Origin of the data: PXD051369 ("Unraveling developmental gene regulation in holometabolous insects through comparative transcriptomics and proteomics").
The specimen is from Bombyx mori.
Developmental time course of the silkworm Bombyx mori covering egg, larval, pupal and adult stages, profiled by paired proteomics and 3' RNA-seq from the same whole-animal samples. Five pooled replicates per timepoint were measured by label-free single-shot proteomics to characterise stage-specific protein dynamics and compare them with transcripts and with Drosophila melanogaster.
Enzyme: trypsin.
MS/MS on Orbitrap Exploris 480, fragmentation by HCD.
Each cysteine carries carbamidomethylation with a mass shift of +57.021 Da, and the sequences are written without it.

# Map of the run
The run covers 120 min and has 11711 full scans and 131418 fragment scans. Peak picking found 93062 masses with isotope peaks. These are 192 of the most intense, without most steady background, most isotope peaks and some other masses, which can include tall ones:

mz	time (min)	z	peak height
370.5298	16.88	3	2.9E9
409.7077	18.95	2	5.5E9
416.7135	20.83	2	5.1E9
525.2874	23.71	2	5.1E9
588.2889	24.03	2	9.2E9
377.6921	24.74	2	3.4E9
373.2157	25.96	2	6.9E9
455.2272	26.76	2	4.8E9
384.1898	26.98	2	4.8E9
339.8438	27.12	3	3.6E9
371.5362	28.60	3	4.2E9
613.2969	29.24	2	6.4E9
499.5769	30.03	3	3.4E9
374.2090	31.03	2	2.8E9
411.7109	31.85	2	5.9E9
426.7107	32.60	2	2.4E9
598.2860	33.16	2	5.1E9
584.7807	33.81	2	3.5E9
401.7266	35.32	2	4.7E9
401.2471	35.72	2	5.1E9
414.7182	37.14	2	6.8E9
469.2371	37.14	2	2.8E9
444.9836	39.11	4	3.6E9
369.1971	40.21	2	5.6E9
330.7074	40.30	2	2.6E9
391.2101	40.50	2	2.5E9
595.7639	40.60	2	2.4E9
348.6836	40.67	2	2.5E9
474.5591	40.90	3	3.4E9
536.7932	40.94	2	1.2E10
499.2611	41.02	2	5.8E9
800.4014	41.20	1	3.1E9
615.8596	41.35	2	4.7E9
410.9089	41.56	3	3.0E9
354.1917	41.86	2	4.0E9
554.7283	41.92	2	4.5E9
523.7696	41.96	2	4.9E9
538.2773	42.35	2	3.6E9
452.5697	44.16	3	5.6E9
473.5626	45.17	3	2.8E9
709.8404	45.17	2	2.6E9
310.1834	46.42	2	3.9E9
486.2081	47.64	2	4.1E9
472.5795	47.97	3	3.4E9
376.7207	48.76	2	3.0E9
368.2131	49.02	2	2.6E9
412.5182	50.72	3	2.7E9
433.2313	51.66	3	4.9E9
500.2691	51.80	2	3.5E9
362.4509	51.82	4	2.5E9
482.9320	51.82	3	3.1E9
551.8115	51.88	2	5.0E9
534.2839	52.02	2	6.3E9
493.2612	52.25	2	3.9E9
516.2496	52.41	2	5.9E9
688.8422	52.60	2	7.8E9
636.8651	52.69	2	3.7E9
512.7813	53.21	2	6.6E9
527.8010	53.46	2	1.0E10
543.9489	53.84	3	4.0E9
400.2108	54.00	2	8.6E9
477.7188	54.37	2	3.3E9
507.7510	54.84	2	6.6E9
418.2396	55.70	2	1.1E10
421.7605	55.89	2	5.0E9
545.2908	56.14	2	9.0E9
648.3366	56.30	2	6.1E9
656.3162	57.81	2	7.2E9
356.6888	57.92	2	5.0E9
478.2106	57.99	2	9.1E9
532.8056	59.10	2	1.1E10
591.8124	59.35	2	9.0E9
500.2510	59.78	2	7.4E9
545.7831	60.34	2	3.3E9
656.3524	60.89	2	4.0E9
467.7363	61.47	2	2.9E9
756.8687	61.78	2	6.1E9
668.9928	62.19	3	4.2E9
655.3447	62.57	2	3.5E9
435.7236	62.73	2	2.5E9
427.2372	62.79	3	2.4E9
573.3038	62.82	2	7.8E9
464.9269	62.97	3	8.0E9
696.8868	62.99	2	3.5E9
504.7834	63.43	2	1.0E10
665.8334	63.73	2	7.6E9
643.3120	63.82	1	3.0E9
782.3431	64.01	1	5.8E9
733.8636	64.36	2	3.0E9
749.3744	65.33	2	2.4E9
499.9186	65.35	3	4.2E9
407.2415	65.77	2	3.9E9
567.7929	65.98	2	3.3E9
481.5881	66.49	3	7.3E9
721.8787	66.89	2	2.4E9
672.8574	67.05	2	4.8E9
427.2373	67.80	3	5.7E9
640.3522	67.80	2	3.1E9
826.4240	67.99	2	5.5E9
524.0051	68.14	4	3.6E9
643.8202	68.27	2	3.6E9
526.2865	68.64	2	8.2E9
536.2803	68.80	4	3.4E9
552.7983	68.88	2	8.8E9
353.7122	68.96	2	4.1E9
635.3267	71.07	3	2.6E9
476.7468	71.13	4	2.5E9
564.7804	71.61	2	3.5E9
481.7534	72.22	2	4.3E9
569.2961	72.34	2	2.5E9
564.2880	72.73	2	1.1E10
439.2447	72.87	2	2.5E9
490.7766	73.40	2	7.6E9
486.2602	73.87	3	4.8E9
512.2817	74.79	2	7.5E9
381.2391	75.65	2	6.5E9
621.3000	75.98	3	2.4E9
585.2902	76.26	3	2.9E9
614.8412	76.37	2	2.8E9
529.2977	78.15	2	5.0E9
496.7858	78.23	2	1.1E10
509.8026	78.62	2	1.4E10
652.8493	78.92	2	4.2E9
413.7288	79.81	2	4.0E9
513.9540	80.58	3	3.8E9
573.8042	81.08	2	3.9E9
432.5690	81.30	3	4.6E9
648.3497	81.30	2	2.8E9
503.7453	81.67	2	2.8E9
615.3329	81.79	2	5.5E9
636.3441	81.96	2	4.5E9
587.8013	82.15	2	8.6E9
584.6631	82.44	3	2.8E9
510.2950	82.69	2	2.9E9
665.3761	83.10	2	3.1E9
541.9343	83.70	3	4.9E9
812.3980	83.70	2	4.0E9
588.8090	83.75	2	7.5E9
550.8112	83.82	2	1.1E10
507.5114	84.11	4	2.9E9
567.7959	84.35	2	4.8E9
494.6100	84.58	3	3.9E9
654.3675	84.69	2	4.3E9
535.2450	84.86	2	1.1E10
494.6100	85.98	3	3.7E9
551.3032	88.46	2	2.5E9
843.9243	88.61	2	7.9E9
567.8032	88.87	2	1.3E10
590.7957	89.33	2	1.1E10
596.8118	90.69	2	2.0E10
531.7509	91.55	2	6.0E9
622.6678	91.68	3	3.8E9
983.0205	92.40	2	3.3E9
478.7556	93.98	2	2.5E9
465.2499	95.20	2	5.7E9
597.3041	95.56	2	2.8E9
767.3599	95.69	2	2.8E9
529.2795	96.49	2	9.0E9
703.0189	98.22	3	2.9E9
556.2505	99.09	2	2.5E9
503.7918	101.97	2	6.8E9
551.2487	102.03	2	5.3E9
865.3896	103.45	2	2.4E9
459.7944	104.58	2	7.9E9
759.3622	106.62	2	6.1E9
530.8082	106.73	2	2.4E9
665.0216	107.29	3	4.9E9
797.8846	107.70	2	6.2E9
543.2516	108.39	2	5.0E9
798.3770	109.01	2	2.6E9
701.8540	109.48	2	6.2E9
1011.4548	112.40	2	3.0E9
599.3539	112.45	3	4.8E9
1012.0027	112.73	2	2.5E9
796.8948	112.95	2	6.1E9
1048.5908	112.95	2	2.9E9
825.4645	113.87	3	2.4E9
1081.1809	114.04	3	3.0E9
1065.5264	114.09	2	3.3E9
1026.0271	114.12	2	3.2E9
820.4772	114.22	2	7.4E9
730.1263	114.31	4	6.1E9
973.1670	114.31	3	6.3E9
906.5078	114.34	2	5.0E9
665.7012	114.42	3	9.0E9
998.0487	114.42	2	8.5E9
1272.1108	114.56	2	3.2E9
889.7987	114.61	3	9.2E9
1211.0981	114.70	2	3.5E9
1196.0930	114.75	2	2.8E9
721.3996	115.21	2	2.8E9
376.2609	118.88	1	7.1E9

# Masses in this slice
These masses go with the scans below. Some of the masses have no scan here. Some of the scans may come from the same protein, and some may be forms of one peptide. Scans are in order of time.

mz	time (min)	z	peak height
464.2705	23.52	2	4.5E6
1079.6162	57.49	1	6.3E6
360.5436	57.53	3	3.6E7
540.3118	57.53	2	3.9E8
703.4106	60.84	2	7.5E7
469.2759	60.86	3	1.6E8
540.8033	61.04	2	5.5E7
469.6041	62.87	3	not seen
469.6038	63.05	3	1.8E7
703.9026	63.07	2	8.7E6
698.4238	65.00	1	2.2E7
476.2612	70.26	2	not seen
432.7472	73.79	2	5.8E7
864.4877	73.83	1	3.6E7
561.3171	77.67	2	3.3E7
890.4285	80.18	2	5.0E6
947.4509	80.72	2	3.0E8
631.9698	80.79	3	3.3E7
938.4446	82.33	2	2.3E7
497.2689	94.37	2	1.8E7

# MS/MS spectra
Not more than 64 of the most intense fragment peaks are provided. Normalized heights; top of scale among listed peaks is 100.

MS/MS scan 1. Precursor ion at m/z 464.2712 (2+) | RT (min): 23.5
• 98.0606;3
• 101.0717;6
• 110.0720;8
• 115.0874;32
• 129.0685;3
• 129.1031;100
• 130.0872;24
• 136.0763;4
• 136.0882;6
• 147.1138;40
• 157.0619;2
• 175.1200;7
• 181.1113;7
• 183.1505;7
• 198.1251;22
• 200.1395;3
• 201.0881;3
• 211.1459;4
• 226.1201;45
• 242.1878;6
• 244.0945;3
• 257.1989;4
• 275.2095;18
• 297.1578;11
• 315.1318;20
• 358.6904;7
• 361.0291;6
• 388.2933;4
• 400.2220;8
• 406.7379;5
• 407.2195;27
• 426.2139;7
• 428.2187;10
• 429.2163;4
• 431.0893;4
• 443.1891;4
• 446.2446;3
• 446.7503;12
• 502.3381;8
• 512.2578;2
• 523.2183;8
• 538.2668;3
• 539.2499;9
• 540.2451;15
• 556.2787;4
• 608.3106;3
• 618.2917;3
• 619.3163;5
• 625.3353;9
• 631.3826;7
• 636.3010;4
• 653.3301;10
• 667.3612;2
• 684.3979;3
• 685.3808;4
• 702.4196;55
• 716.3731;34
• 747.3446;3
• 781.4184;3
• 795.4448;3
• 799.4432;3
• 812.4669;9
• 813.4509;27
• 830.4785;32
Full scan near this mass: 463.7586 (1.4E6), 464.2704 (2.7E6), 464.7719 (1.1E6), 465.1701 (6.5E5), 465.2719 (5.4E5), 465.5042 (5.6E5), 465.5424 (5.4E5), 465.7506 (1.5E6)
Proposed peptide: PQAENLKK
Certainty: 99%
Competing matches: n/a
From: Apolipophorins (A0A8R2AKU9)
What each peak is:
147.11 y1+
275.21 y2+
388.29 y3+
502.34 y4+
631.38 y5+
702.42 y6+
830.48 y7+
226.12 b2+
297.16 b3+
540.25 b5+
653.33 b6+
781.42 b7+
129.10 y1-H2O+
130.09 y1-NH3+
257.20 y2-H2O+
812.47 y7-H2O+
813.45 y7-NH3+
406.74 y7-H2O++
523.22 b5-NH3+
636.30 b6-NH3+
198.13 a2+
625.34 a6+
201.09 int AE
242.19 int LK
244.09 int EN
315.13 int AEN
428.22 int AENL
443.19 int QAEN
101.07 imm Q

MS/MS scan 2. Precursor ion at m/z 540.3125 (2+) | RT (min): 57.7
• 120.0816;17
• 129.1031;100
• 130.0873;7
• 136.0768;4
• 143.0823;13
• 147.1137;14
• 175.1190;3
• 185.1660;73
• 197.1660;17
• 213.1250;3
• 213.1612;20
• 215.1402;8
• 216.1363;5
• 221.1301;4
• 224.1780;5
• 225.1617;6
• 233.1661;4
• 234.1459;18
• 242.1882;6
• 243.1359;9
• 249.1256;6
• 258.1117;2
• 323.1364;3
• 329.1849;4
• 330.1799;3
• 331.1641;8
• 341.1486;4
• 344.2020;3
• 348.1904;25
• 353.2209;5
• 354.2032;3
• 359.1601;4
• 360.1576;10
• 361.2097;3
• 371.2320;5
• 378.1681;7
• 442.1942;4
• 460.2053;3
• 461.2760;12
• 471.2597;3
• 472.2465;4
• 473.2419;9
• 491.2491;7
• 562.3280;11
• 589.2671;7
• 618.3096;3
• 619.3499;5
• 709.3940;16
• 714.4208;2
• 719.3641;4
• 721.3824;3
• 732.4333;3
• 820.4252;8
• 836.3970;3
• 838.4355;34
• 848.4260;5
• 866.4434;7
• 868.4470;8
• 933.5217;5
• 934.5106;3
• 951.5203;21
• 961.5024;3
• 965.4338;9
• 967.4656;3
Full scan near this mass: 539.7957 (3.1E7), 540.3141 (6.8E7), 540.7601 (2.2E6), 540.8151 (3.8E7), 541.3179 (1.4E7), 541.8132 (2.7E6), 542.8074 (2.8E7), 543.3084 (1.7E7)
Proposed peptide: KLEFTINSK
Certainty: 99%
Competing matches: n/a
From: Apolipophorins (A0A8R2AKU9)
What each peak is:
147.11 y1+
234.15 y2+
348.19 y3+
461.28 y4+
562.33 y5+
709.39 y6+
838.44 y7+
951.52 y8+
242.19 b2+
371.23 b3+
619.35 b5+
732.43 b6+
933.52 b8+
129.10 y1-H2O+
130.09 y1-NH3+
216.14 y2-H2O+
330.18 y3-H2O+
331.16 y3-NH3+
820.43 y7-H2O+
224.18 b2-H2O+
225.16 b2-NH3+
353.22 b3-H2O+
354.20 b3-NH3+
714.42 b6-H2O+
329.18 int TIN
360.16 int EFT-H2O
378.17 int EFT
120.08 imm F

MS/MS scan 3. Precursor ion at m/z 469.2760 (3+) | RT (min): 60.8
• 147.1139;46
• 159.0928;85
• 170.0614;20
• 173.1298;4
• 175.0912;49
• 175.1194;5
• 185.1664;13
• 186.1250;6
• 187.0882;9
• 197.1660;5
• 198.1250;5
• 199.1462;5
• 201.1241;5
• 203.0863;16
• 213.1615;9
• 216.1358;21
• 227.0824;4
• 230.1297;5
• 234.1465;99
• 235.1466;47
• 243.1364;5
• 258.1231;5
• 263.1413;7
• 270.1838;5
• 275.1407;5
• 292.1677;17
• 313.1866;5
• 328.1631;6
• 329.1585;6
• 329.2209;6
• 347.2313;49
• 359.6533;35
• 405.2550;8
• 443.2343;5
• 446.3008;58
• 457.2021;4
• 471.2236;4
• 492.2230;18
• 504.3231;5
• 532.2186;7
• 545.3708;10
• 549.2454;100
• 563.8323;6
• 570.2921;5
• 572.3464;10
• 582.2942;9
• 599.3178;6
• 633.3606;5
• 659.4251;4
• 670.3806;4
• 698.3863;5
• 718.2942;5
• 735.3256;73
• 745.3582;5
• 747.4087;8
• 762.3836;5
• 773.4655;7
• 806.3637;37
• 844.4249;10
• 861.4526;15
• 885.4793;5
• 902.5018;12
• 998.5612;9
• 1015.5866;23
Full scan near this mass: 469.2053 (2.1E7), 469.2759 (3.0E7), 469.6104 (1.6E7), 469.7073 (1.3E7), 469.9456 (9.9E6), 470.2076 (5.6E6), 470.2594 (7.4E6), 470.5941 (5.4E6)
Proposed peptide: VYKLENNVVLSK
Certainty: 99%
Competing matches: n/a
From: Apolipophorins (A0A8R2AKU9)
What each peak is:
147.11 y1+
234.15 y2+
347.23 y3+
446.30 y4+
545.37 y5+
902.50 y8+
1015.59 y9+
572.35 y10++
263.14 b2+
504.32 b4+
633.36 b5+
747.41 b6+
861.45 b7+
216.14 y2-H2O+
329.22 y3-H2O+
885.48 y8-NH3+
998.56 y9-NH3+
563.83 y10-NH3++
844.42 b7-NH3+
235.15 a2+
173.13 int LS-CO
185.17 int VL-CO
199.15 int VV
201.12 int LS
213.16 int VL
243.14 int LE
292.17 int YK
328.16 int NNV
405.26 int YKL
471.22 int LENN

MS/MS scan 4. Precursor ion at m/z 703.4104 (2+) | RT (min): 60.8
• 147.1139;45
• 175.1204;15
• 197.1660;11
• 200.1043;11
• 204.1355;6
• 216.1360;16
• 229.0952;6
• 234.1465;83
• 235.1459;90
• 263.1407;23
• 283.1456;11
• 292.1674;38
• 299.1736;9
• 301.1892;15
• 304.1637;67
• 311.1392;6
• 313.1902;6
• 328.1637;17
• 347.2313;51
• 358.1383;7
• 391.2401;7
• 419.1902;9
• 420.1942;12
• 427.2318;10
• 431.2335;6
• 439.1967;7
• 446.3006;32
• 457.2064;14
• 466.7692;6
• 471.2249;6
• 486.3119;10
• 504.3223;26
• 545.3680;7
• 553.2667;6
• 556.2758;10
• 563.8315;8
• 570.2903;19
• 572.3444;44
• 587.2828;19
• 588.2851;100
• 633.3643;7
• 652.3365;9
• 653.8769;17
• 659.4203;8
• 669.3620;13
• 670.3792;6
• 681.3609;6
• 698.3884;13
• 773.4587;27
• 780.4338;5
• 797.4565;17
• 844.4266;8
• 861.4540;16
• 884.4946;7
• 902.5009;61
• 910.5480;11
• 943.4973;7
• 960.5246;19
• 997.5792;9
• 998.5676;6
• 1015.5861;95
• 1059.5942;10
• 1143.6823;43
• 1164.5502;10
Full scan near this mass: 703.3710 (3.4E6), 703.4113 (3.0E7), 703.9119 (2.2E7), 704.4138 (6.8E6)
The same neutral mass as scan 3, at another charge and at about the same time. The peaks in common include that scan's y1+, y2+, y3+, y4+, y5+, y8+, y9+ and y10++.
Proposed peptide: VYKLENNVVLSK
Certainty: 99%
Competing matches: n/a
From: Apolipophorins (A0A8R2AKU9)
What each peak is:
147.11 y1+
234.15 y2+
347.23 y3+
446.30 y4+
545.37 y5+
659.42 y6+
773.46 y7+
902.50 y8+
1015.59 y9+
1143.68 y10+
572.34 y10++
653.88 y11++
263.14 b2+
391.24 b3+
504.32 b4+
633.36 b5+
861.45 b7+
431.23 b7++
960.52 b8+
1059.59 b9+
216.14 y2-H2O+
884.49 y8-H2O+
997.58 y9-H2O+
998.57 y9-NH3+
563.83 y10-NH3++
486.31 b4-H2O+
844.43 b7-NH3+
943.50 b8-NH3+
235.15 a2+
229.10 int NN
292.17 int YK
313.19 int NVV
328.16 int NNV
358.14 int ENN
427.23 int NNVV
457.21 int ENNV
471.22 int LENN

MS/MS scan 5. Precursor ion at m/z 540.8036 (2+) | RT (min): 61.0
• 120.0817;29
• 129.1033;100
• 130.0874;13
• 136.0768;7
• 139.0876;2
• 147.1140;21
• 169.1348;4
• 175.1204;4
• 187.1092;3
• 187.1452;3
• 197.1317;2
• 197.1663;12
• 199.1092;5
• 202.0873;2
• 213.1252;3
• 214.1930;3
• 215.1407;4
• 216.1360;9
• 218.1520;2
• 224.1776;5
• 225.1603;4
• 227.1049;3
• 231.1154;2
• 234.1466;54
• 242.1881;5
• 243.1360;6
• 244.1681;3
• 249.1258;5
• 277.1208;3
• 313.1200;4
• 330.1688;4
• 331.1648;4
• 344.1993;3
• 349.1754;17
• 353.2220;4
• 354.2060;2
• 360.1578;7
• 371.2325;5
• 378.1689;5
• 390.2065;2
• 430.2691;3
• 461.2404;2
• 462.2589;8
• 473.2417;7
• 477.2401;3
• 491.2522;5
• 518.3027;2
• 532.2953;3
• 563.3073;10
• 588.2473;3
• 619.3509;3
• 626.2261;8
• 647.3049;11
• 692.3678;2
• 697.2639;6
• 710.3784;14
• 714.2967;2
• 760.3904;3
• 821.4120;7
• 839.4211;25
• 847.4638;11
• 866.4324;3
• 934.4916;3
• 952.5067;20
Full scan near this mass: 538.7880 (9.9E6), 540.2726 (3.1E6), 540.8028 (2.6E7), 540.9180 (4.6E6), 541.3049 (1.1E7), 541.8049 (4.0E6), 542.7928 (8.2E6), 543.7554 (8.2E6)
Relative to scan 2, this peptide measures about 0.98 Da heavier. Shared peaks include scan 2's b2+, b3+, b5+, y1+ and y2+. Moved by the same mass: that scan's b8+ to 934.49, y3+ to 349.18, y4+ to 462.26, y5+ to 563.31, y6+ to 710.38.
Proposed peptide: KLEFTIN[+0.9840]SK
Certainty: 99%
Competing matches: n/a
From: Apolipophorins (A0A8R2AKU9)
What each peak is:
147.11 y1+
234.15 y2+
349.18 y3+
462.26 y4+
563.31 y5+
710.38 y6+
839.42 y7+
952.51 y8+
242.19 b2+
371.23 b3+
518.30 b4+
619.35 b5+
847.46 b7+
934.49 b8+
129.10 y1-H2O+
130.09 y1-NH3+
216.14 y2-H2O+
331.16 y3-H2O+
692.37 y6-H2O+
821.41 y7-H2O+
224.18 b2-H2O+
225.16 b2-NH3+
353.22 b3-H2O+
354.21 b3-NH3+
214.19 a2+
532.30 p-NH3++
187.15 int TI-CO
197.13 int TI-H2O
215.14 int TI
231.12 int FT-H2O
243.14 int LE
249.13 int FT
277.12 int EF
330.17 int TIN[+0.9840]
360.16 int EFT-H2O
378.17 int EFT
390.21 int LEF
477.24 int FTIN[+0.9840]
491.25 int LEFT
120.08 imm F

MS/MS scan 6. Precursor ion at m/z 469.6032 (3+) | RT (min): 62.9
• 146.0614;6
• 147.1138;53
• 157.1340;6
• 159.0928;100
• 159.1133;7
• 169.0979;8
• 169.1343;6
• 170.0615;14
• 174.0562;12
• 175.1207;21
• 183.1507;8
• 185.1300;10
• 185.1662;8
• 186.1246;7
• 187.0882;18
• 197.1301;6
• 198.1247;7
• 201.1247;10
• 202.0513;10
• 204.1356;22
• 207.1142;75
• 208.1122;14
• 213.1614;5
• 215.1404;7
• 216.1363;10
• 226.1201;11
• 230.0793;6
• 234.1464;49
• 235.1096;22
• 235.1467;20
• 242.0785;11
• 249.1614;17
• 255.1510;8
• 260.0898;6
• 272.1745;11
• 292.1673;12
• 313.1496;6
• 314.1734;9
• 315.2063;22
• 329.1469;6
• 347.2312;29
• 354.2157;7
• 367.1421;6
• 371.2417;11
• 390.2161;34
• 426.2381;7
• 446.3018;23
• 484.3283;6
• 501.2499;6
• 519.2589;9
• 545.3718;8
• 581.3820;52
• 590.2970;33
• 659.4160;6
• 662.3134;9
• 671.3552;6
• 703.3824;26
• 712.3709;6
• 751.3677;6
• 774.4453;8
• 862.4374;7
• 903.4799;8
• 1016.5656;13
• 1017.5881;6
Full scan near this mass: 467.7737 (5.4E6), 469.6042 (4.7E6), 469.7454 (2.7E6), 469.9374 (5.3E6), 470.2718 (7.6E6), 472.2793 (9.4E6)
Relative to scan 4, the neutral mass is about 0.98 Da heavier. The peaks in common include that scan's y1+, y2+, y3+, y4+, y5+ and y6+. Moved by the same mass: scan 4's b7+ to 862.44, y7+ to 774.45, y8+ to 903.48, y9+ to 1016.57.
Proposed peptide: VYKLEN[+0.9840]NVVLSK
Certainty: 85%
Competing matches: VYKLENN[+0.9840]VVLSK (prob. 10%)
These differ only in where the modification sits.
From: Apolipophorins (A0A8R2AKU9)
What each peak is, taking the likeliest candidate:
147.11 y1+
234.15 y2+
347.23 y3+
446.30 y4+
545.37 y5+
659.42 y6+
774.45 y7+
903.48 y8+
1016.57 y9+
862.44 b7+
216.14 y2-H2O+
215.14 y4-NH3++
235.15 a2+
329.15 int N[+0.9840]NV

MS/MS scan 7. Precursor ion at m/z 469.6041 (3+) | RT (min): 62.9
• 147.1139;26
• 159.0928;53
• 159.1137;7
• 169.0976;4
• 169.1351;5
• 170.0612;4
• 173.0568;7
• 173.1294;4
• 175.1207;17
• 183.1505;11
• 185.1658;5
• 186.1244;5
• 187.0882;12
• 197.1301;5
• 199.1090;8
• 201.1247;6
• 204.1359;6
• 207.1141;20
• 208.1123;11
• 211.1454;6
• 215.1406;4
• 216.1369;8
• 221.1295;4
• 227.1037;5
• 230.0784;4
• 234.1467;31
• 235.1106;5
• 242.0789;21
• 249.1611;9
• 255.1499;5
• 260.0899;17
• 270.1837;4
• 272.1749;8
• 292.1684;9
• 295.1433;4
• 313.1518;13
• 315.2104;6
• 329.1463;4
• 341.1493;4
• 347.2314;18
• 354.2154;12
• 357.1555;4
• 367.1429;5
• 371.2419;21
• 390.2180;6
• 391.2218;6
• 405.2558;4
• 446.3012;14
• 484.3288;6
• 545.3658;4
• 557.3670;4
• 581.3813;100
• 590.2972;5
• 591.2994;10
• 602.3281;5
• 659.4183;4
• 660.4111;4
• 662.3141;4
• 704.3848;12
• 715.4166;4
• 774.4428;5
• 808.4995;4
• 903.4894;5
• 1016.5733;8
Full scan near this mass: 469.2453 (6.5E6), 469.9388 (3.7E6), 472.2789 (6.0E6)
Same precursor as scan 6 and at about the same time. Shared peaks include scan 6's y2+, y3+, y4+, y5+, y6+, y7+, y8+ and y9+.
Proposed peptide: VYKLEN[+0.9840]NVVLSK
Certainty: 85%
Competing matches: VYKLENN[+0.9840]VVLSK (prob. 10%)
These differ only in where the modification sits.
From: Apolipophorins (A0A8R2AKU9)
What each peak is, taking the likeliest candidate:
147.11 y1+
234.15 y2+
347.23 y3+
446.30 y4+
545.37 y5+
659.42 y6+
774.44 y7+
903.49 y8+
1016.57 y9+
216.14 y2-H2O+
215.14 y4-NH3++

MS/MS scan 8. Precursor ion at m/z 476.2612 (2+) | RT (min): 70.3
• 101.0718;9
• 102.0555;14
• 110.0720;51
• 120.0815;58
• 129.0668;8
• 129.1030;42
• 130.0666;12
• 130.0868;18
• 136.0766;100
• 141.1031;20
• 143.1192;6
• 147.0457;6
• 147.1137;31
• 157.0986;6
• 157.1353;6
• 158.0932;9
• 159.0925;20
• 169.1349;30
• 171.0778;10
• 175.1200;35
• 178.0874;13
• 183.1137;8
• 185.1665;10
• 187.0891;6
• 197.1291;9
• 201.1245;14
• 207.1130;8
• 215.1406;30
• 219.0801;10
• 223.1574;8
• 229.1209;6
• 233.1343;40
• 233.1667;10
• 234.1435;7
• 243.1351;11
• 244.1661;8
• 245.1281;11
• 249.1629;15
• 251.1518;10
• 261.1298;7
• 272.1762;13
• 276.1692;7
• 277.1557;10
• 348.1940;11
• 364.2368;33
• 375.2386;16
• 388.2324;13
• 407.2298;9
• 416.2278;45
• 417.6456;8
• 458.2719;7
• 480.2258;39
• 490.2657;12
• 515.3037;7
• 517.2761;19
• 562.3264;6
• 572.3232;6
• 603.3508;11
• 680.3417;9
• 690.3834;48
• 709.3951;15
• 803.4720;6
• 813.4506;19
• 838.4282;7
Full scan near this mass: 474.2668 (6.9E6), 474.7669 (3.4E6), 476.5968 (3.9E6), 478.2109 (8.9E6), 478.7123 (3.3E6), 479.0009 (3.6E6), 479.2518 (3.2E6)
Compared with scan 2, this peptide measures about 128.10 Da lighter. The peaks in common include scan 2's y1+, y2+, y3+, y5+, y6+ and y7+. Moved by the same mass: that scan's b3+ to 243.14 (b2+ here).
Proposed peptide: LEFTINSK
Certainty: 90%
Competing matches: n/a
From: Apolipophorins (A0A8R2AKU9)
What each peak is:
147.11 y1+
234.14 y2+
348.19 y3+
562.33 y5+
709.40 y6+
838.43 y7+
243.14 b2+
129.10 y1-H2O+
130.09 y1-NH3+
215.14 a2+
102.06 imm E
120.08 imm F

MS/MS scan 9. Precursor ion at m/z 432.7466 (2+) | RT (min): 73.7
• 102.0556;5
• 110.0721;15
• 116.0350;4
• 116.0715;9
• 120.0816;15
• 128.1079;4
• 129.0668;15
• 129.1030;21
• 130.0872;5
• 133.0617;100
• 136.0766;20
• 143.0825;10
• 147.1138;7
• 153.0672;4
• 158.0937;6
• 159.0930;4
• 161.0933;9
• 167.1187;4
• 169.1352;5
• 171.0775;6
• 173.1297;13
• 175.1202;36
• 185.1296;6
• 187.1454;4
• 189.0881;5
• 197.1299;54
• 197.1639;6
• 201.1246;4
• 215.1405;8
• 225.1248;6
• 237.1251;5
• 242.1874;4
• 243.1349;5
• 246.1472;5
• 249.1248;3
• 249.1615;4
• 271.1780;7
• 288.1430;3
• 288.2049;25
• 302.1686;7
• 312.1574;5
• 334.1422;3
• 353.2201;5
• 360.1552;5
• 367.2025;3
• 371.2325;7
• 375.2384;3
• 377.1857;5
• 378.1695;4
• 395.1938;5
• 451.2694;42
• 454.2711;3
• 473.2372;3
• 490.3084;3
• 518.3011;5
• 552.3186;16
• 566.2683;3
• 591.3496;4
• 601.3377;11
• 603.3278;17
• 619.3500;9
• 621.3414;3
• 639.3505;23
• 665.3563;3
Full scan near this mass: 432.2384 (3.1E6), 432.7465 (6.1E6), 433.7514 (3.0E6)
Compared with scan 2, this peptide measures about 215.13 Da lighter. Shared peaks include scan 2's b2+, b3+ and b5+. Shifted by that mass: scan 2's y3+ to 133.06 (y1+ here), y4+ to 246.15 (y2+ here).
Proposed peptide: KLEFTIN
Certainty: 95%
Competing matches: n/a
From: Apolipophorins (A0A8R2AKU9)
What each peak is:
133.06 y1+
246.15 y2+
242.19 b2+
371.23 b3+
518.30 b4+
619.35 b5+
116.04 y1-NH3+
353.22 b3-H2O+
601.34 b5-H2O+
490.31 a4+
360.16 int EFT-H2O
378.17 int EFT
102.06 imm E
120.08 imm F

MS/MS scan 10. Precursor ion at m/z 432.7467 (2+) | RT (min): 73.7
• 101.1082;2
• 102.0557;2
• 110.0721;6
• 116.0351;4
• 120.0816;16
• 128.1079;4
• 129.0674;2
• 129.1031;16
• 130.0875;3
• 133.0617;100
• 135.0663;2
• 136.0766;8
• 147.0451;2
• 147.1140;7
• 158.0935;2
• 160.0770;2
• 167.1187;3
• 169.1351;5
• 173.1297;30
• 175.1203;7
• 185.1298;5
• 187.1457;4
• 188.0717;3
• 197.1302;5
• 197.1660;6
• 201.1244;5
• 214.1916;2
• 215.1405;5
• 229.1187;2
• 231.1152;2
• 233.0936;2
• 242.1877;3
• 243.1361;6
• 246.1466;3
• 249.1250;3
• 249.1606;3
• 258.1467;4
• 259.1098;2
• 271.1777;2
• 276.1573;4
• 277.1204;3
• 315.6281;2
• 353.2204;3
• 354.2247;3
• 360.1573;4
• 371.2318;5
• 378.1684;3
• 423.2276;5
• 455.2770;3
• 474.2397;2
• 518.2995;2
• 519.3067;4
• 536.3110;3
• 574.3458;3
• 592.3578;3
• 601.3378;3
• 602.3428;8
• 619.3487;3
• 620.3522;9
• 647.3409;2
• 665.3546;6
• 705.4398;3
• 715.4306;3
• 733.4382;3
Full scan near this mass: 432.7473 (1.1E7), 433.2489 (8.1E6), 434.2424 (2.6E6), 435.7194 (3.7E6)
The same precursor as scan 9 and at about the same time. Recurring here: that scan's b2+, b3+, b4+, b5+, y1+ and y2+.
Proposed peptide: KLEFTIN
Certainty: 95%
Competing matches: n/a
From: Apolipophorins (A0A8R2AKU9)
What each peak is:
133.06 y1+
246.15 y2+
242.19 b2+
371.23 b3+
518.30 b4+
619.35 b5+
116.04 y1-NH3+
229.12 y2-NH3+
353.22 b3-H2O+
601.34 b5-H2O+
101.11 a1+
214.19 a2+
360.16 int EFT-H2O
378.17 int EFT
102.06 imm E
120.08 imm F

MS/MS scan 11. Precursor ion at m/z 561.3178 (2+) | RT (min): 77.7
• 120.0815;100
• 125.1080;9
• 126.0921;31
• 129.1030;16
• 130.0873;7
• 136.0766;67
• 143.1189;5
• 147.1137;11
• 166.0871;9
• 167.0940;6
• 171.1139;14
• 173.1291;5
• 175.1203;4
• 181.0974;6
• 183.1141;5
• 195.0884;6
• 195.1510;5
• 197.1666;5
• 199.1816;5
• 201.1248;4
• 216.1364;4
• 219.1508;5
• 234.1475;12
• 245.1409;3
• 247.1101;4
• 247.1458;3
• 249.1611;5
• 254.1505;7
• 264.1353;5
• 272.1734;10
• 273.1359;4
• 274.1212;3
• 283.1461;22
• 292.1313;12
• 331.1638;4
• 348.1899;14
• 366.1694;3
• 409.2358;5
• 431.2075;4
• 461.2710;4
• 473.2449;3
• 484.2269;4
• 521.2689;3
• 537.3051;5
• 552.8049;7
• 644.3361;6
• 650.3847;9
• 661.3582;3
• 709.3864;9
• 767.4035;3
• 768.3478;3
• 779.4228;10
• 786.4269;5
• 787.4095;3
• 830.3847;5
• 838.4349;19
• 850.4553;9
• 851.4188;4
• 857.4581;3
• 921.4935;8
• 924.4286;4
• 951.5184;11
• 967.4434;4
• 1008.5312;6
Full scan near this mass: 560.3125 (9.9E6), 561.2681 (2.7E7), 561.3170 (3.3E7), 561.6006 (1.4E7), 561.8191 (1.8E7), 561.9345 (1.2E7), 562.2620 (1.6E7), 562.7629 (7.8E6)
Against scan 2, the neutral mass is about 42.01 Da heavier. Shared peaks include scan 2's y1+, y2+, y3+, y4+, y6+, y7+ and y8+. Moved by the same mass: scan 2's b5+ to 661.36.
Proposed peptide: [+42.0106]-KLEFTINSK
Certainty: 80%
Competing matches: K[+42.0106]LEFTINSK (prob. 10%)
These differ only in where the modification sits.
From: Apolipophorins (A0A8R2AKU9)
What each peak is, taking the likeliest candidate:
147.11 y1+
234.15 y2+
348.19 y3+
461.27 y4+
709.39 y6+
838.43 y7+
951.52 y8+
171.11 b1+
661.36 b5+
129.10 y1-H2O+
130.09 y1-NH3+
216.14 y2-H2O+
331.16 y3-NH3+
644.34 b5-NH3+
143.12 a1+
552.80 p-NH3++
120.08 imm F

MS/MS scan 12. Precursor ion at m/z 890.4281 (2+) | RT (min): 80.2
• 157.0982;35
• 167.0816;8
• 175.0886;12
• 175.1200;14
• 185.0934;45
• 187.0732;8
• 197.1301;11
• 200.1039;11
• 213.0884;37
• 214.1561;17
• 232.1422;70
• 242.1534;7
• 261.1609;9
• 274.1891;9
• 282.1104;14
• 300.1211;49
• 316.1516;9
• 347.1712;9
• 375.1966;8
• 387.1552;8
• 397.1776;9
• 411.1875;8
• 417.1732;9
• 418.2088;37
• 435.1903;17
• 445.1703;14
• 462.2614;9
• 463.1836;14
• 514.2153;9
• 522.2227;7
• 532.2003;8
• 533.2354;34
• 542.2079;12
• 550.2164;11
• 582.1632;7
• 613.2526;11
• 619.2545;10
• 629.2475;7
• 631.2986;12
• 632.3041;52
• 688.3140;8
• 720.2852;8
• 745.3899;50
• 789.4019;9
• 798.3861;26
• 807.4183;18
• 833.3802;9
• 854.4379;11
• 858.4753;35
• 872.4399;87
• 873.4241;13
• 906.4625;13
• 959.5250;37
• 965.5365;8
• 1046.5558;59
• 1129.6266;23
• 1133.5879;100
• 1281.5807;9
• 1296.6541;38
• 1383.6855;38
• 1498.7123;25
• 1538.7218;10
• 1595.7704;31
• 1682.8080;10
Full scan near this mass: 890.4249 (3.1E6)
Proposed peptide: PSPDSYSSTLIVDADGR
Certainty: 99%
Competing matches: n/a
From: Apolipophorins (A0A8R2AKU9)
What each peak is:
175.12 y1+
232.14 y2+
347.17 y3+
418.21 y4+
533.24 y5+
632.30 y6+
745.39 y7+
858.48 y8+
959.53 y9+
1046.56 y10+
1133.59 y11+
1296.65 y12+
1383.69 y13+
1498.71 y14+
1595.77 y15+
798.39 y15++
1682.81 y16+
185.09 b2+
397.18 b4+
167.08 b2-H2O+
157.10 a2+
187.07 int DA
213.09 int PD
282.11 int SPD-H2O
300.12 int SPD
387.16 int SPDS
463.18 int PDSY
550.22 int PDSYS

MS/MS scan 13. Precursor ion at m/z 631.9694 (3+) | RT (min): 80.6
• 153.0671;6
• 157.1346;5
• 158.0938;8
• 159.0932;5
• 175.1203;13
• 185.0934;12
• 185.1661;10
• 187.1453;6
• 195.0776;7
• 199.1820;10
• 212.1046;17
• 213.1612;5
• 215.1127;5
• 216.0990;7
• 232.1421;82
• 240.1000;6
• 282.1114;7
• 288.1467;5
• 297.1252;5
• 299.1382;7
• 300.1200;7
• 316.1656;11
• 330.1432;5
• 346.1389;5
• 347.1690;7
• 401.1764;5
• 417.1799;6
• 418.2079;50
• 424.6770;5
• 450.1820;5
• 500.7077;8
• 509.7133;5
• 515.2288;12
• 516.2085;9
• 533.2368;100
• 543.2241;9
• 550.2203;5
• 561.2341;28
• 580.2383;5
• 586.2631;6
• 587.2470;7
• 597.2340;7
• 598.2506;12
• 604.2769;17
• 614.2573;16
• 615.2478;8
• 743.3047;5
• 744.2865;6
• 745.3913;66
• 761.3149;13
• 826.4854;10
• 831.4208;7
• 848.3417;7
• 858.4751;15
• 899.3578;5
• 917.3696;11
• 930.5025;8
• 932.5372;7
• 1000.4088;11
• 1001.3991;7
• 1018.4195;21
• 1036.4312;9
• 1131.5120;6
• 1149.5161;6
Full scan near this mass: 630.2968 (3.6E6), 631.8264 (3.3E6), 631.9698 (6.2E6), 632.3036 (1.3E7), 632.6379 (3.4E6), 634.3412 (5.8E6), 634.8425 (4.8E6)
Against scan 12, this peptide measures about 114.04 Da heavier. The peaks in common include that scan's y1+, y2+, y3+, y4+, y5+, y7+ and y8+. Moved by the same mass: that scan's b2+ to 299.14 (b3+ here).
Proposed peptide: NPSPDSYSSTLIVDADGR
Certainty: 95%
Competing matches: PNSPDSYSSTLIVDADGR (prob. 5%)
These differ by one swap of neighbours.
From: Apolipophorins (A0A8R2AKU9)
What each peak is, taking the likeliest candidate:
175.12 y1+
232.14 y2+
347.17 y3+
418.21 y4+
533.24 y5+
745.39 y7+
858.48 y8+
212.10 b2+
299.14 b3+
598.25 b6+
761.31 b7+
848.34 b8+
1036.43 b10+
1149.52 b11+
158.09 y1-NH3+
215.11 y2-NH3+
330.14 y3-NH3+
515.23 y5-H2O+
516.21 y5-NH3+
195.08 b2-NH3+
282.11 b3-NH3+
580.24 b6-H2O+
743.30 b7-H2O+
744.29 b7-NH3+
917.37 b9-H2O+
1018.42 b10-H2O+
1131.51 b11-H2O+
185.09 int PS
185.17 int IV-CO
213.16 int IV
300.12 int SPD
550.22 int PDSYS

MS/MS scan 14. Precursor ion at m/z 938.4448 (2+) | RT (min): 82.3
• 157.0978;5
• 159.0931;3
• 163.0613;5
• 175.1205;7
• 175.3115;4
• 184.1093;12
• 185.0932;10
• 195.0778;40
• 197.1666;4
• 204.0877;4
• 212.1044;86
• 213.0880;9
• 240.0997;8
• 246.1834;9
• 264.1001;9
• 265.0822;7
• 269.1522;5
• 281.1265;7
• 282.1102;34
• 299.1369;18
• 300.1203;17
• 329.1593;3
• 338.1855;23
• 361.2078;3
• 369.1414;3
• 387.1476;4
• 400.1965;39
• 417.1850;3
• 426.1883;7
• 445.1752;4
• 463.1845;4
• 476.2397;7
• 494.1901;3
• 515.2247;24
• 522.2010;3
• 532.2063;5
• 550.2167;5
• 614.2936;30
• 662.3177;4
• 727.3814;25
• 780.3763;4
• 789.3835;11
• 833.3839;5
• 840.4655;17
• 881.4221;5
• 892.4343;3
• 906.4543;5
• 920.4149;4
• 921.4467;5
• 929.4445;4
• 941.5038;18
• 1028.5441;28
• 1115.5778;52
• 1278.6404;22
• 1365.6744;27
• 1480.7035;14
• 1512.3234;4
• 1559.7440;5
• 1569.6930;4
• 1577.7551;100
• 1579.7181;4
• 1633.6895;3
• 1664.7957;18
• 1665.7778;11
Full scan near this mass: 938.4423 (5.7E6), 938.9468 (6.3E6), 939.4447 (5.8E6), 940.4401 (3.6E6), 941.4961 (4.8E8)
Compared with scan 13, this peptide measures about 18.01 Da lighter. Shared peaks include that scan's b2+, b3+ and y1+. Shifted by that mass: that scan's y3+ to 329.16, y4+ to 400.20, y5+ to 515.22, y7+ to 727.38, y8+ to 840.47.
Proposed peptide: NPSPDSYSSTLIVDAD[-18.0106]GR
Certainty: 85%
Competing matches: something unlisted (prob. 15%)
From: Apolipophorins (A0A8R2AKU9)
What each peak is:
175.12 y1+
329.16 y3+
400.20 y4+
515.22 y5+
614.29 y6+
727.38 y7+
840.47 y8+
941.50 y9+
1028.54 y10+
1115.58 y11+
1278.64 y12+
1365.67 y13+
1480.70 y14+
1577.76 y15+
789.38 y15++
1664.80 y16+
881.42 y17++
212.10 b2+
299.14 b3+
1559.74 y15-H2O+
780.38 y15-H2O++
195.08 b2-NH3+
281.13 b3-H2O+
282.11 b3-NH3+
494.19 b5-NH3+
184.11 a2+
929.44 p-H2O++
157.10 int PS-CO
185.09 int PS
213.09 int PD
300.12 int SPD
463.18 int PDSY
550.22 int PDSYS

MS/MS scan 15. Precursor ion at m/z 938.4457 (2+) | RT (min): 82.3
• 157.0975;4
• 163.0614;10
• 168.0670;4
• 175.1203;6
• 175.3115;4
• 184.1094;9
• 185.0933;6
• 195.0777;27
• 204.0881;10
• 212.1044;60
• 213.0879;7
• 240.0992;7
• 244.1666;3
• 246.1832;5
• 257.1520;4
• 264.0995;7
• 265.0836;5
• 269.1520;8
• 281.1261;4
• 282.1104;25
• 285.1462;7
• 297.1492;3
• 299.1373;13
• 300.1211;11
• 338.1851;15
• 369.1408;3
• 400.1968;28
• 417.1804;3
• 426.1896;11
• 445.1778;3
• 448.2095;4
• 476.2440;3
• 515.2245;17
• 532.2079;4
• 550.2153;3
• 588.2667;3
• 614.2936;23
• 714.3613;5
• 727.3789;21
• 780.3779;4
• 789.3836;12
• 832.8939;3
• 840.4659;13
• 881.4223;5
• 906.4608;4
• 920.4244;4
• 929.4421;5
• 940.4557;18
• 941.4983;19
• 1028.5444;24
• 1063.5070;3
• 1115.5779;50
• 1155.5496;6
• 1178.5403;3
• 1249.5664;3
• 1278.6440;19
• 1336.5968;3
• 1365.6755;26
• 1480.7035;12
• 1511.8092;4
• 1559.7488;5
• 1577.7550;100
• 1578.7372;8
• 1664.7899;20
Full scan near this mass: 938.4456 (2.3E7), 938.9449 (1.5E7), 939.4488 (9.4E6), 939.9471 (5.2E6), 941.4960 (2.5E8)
Same precursor as scan 14 and at about the same time. The peaks in common include that scan's y11+, y12+, y13+, y14+, y15+, y15++, y16+ and y17++.
Proposed peptide: NPSPDSYSSTLIVDAD[-18.0106]GR
Certainty: 85%
Competing matches: something unlisted (prob. 15%)
From: Apolipophorins (A0A8R2AKU9)
What each peak is:
175.12 y1+
400.20 y4+
515.22 y5+
614.29 y6+
727.38 y7+
840.47 y8+
1028.54 y10+
1115.58 y11+
1278.64 y12+
1365.68 y13+
1480.70 y14+
1577.76 y15+
789.38 y15++
1664.79 y16+
832.89 y16++
881.42 y17++
212.10 b2+
299.14 b3+
1559.75 y15-H2O+
780.38 y15-H2O++
195.08 b2-NH3+
281.13 b3-H2O+
282.11 b3-NH3+
184.11 a2+
929.44 p-H2O++
157.10 int PS-CO
185.09 int PS
213.09 int PD
300.12 int SPD
550.22 int PDSYS

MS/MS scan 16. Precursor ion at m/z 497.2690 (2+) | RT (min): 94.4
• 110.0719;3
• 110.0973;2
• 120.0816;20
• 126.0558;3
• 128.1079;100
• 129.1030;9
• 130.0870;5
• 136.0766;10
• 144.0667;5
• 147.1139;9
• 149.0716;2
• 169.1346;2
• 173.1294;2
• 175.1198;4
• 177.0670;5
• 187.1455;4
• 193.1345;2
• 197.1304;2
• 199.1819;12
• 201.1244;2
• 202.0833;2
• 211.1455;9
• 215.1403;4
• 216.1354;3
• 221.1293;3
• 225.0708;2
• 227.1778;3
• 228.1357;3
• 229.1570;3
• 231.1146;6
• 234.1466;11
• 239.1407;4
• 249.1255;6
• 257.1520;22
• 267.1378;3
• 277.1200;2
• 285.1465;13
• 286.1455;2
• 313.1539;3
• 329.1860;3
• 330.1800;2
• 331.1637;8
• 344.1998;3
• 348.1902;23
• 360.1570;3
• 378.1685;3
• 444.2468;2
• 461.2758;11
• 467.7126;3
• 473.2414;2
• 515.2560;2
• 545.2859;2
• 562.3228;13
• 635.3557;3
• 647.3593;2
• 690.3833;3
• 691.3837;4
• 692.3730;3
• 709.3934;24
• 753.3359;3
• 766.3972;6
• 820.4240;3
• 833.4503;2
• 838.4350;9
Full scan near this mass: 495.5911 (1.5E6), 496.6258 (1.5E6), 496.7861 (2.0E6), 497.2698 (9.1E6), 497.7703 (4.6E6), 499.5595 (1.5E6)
Compared with scan 8, this peptide measures about 42.02 Da heavier. Recurring here: scan 8's y1+, y2+, y3+, y5+, y6+ and y7+. Shifted by that mass: that scan's b2+ to 285.15.
Proposed peptide: [+42.0106]-LEFTINSK
Certainty: 85%
Competing matches: something unlisted (prob. 15%)
From: Apolipophorins (A0A8R2AKU9)
What each peak is:
147.11 y1+
234.15 y2+
348.19 y3+
461.28 y4+
562.32 y5+
709.39 y6+
838.44 y7+
285.15 b2+
129.10 y1-H2O+
130.09 y1-NH3+
216.14 y2-H2O+
330.18 y3-H2O+
331.16 y3-NH3+
444.25 y4-NH3+
691.38 y6-H2O+
692.37 y6-NH3+
820.42 y7-H2O+
267.14 b2-H2O+
515.26 b4-H2O+
128.11 a1+
257.15 a2+
187.15 int TI-CO
197.13 int TI-H2O
202.08 int NS
215.14 int TI
221.13 int FT-CO
228.14 int IN
231.11 int FT-H2O
249.13 int FT
277.12 int EF
329.19 int TIN
360.16 int EFT-H2O
378.17 int EFT
120.08 imm F

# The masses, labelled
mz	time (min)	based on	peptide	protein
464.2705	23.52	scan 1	PQAENLKK	Apolipophorins (A0A8R2AKU9)
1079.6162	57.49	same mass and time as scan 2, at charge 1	KLEFTINSK	Apolipophorins (A0A8R2AKU9)
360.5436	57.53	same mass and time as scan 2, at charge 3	KLEFTINSK	Apolipophorins (A0A8R2AKU9)
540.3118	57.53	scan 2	KLEFTINSK	Apolipophorins (A0A8R2AKU9)
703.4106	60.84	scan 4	VYKLENNVVLSK	Apolipophorins (A0A8R2AKU9)
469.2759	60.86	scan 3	VYKLENNVVLSK	Apolipophorins (A0A8R2AKU9)
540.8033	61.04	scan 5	KLEFTIN[+0.9840]SK	Apolipophorins (A0A8R2AKU9)
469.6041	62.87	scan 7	VYKLEN[+0.9840]NVVLSK (site uncertain)	Apolipophorins (A0A8R2AKU9)
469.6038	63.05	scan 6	VYKLEN[+0.9840]NVVLSK (site uncertain)	Apolipophorins (A0A8R2AKU9)
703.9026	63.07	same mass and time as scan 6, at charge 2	VYKLEN[+0.9840]NVVLSK (site uncertain)	Apolipophorins (A0A8R2AKU9)
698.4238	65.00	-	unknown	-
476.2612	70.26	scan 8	LEFTINSK	Apolipophorins (A0A8R2AKU9)
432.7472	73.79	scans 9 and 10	KLEFTIN	Apolipophorins (A0A8R2AKU9)
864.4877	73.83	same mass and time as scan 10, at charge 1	KLEFTIN	Apolipophorins (A0A8R2AKU9)
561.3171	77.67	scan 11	[+42.0106]-KLEFTINSK (site uncertain)	Apolipophorins (A0A8R2AKU9)
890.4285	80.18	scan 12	PSPDSYSSTLIVDADGR	Apolipophorins (A0A8R2AKU9)
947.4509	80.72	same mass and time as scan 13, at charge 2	NPSPDSYSSTLIVDADGR	Apolipophorins (A0A8R2AKU9)
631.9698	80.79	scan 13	NPSPDSYSSTLIVDADGR	Apolipophorins (A0A8R2AKU9)
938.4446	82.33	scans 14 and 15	NPSPDSYSSTLIVDAD[-18.0106]GR	Apolipophorins (A0A8R2AKU9)
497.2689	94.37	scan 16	[+42.0106]-LEFTINSK	Apolipophorins (A0A8R2AKU9)

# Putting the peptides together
- Scans 1, 2, 3, 4, 5, 6, 7, 8, 9, 10, 11, 12, 13, 14, 15 and 16: 7 peptides of Apolipophorins (A0A8R2AKU9). These scans cover residues 1831-1876 of its 3314 residues.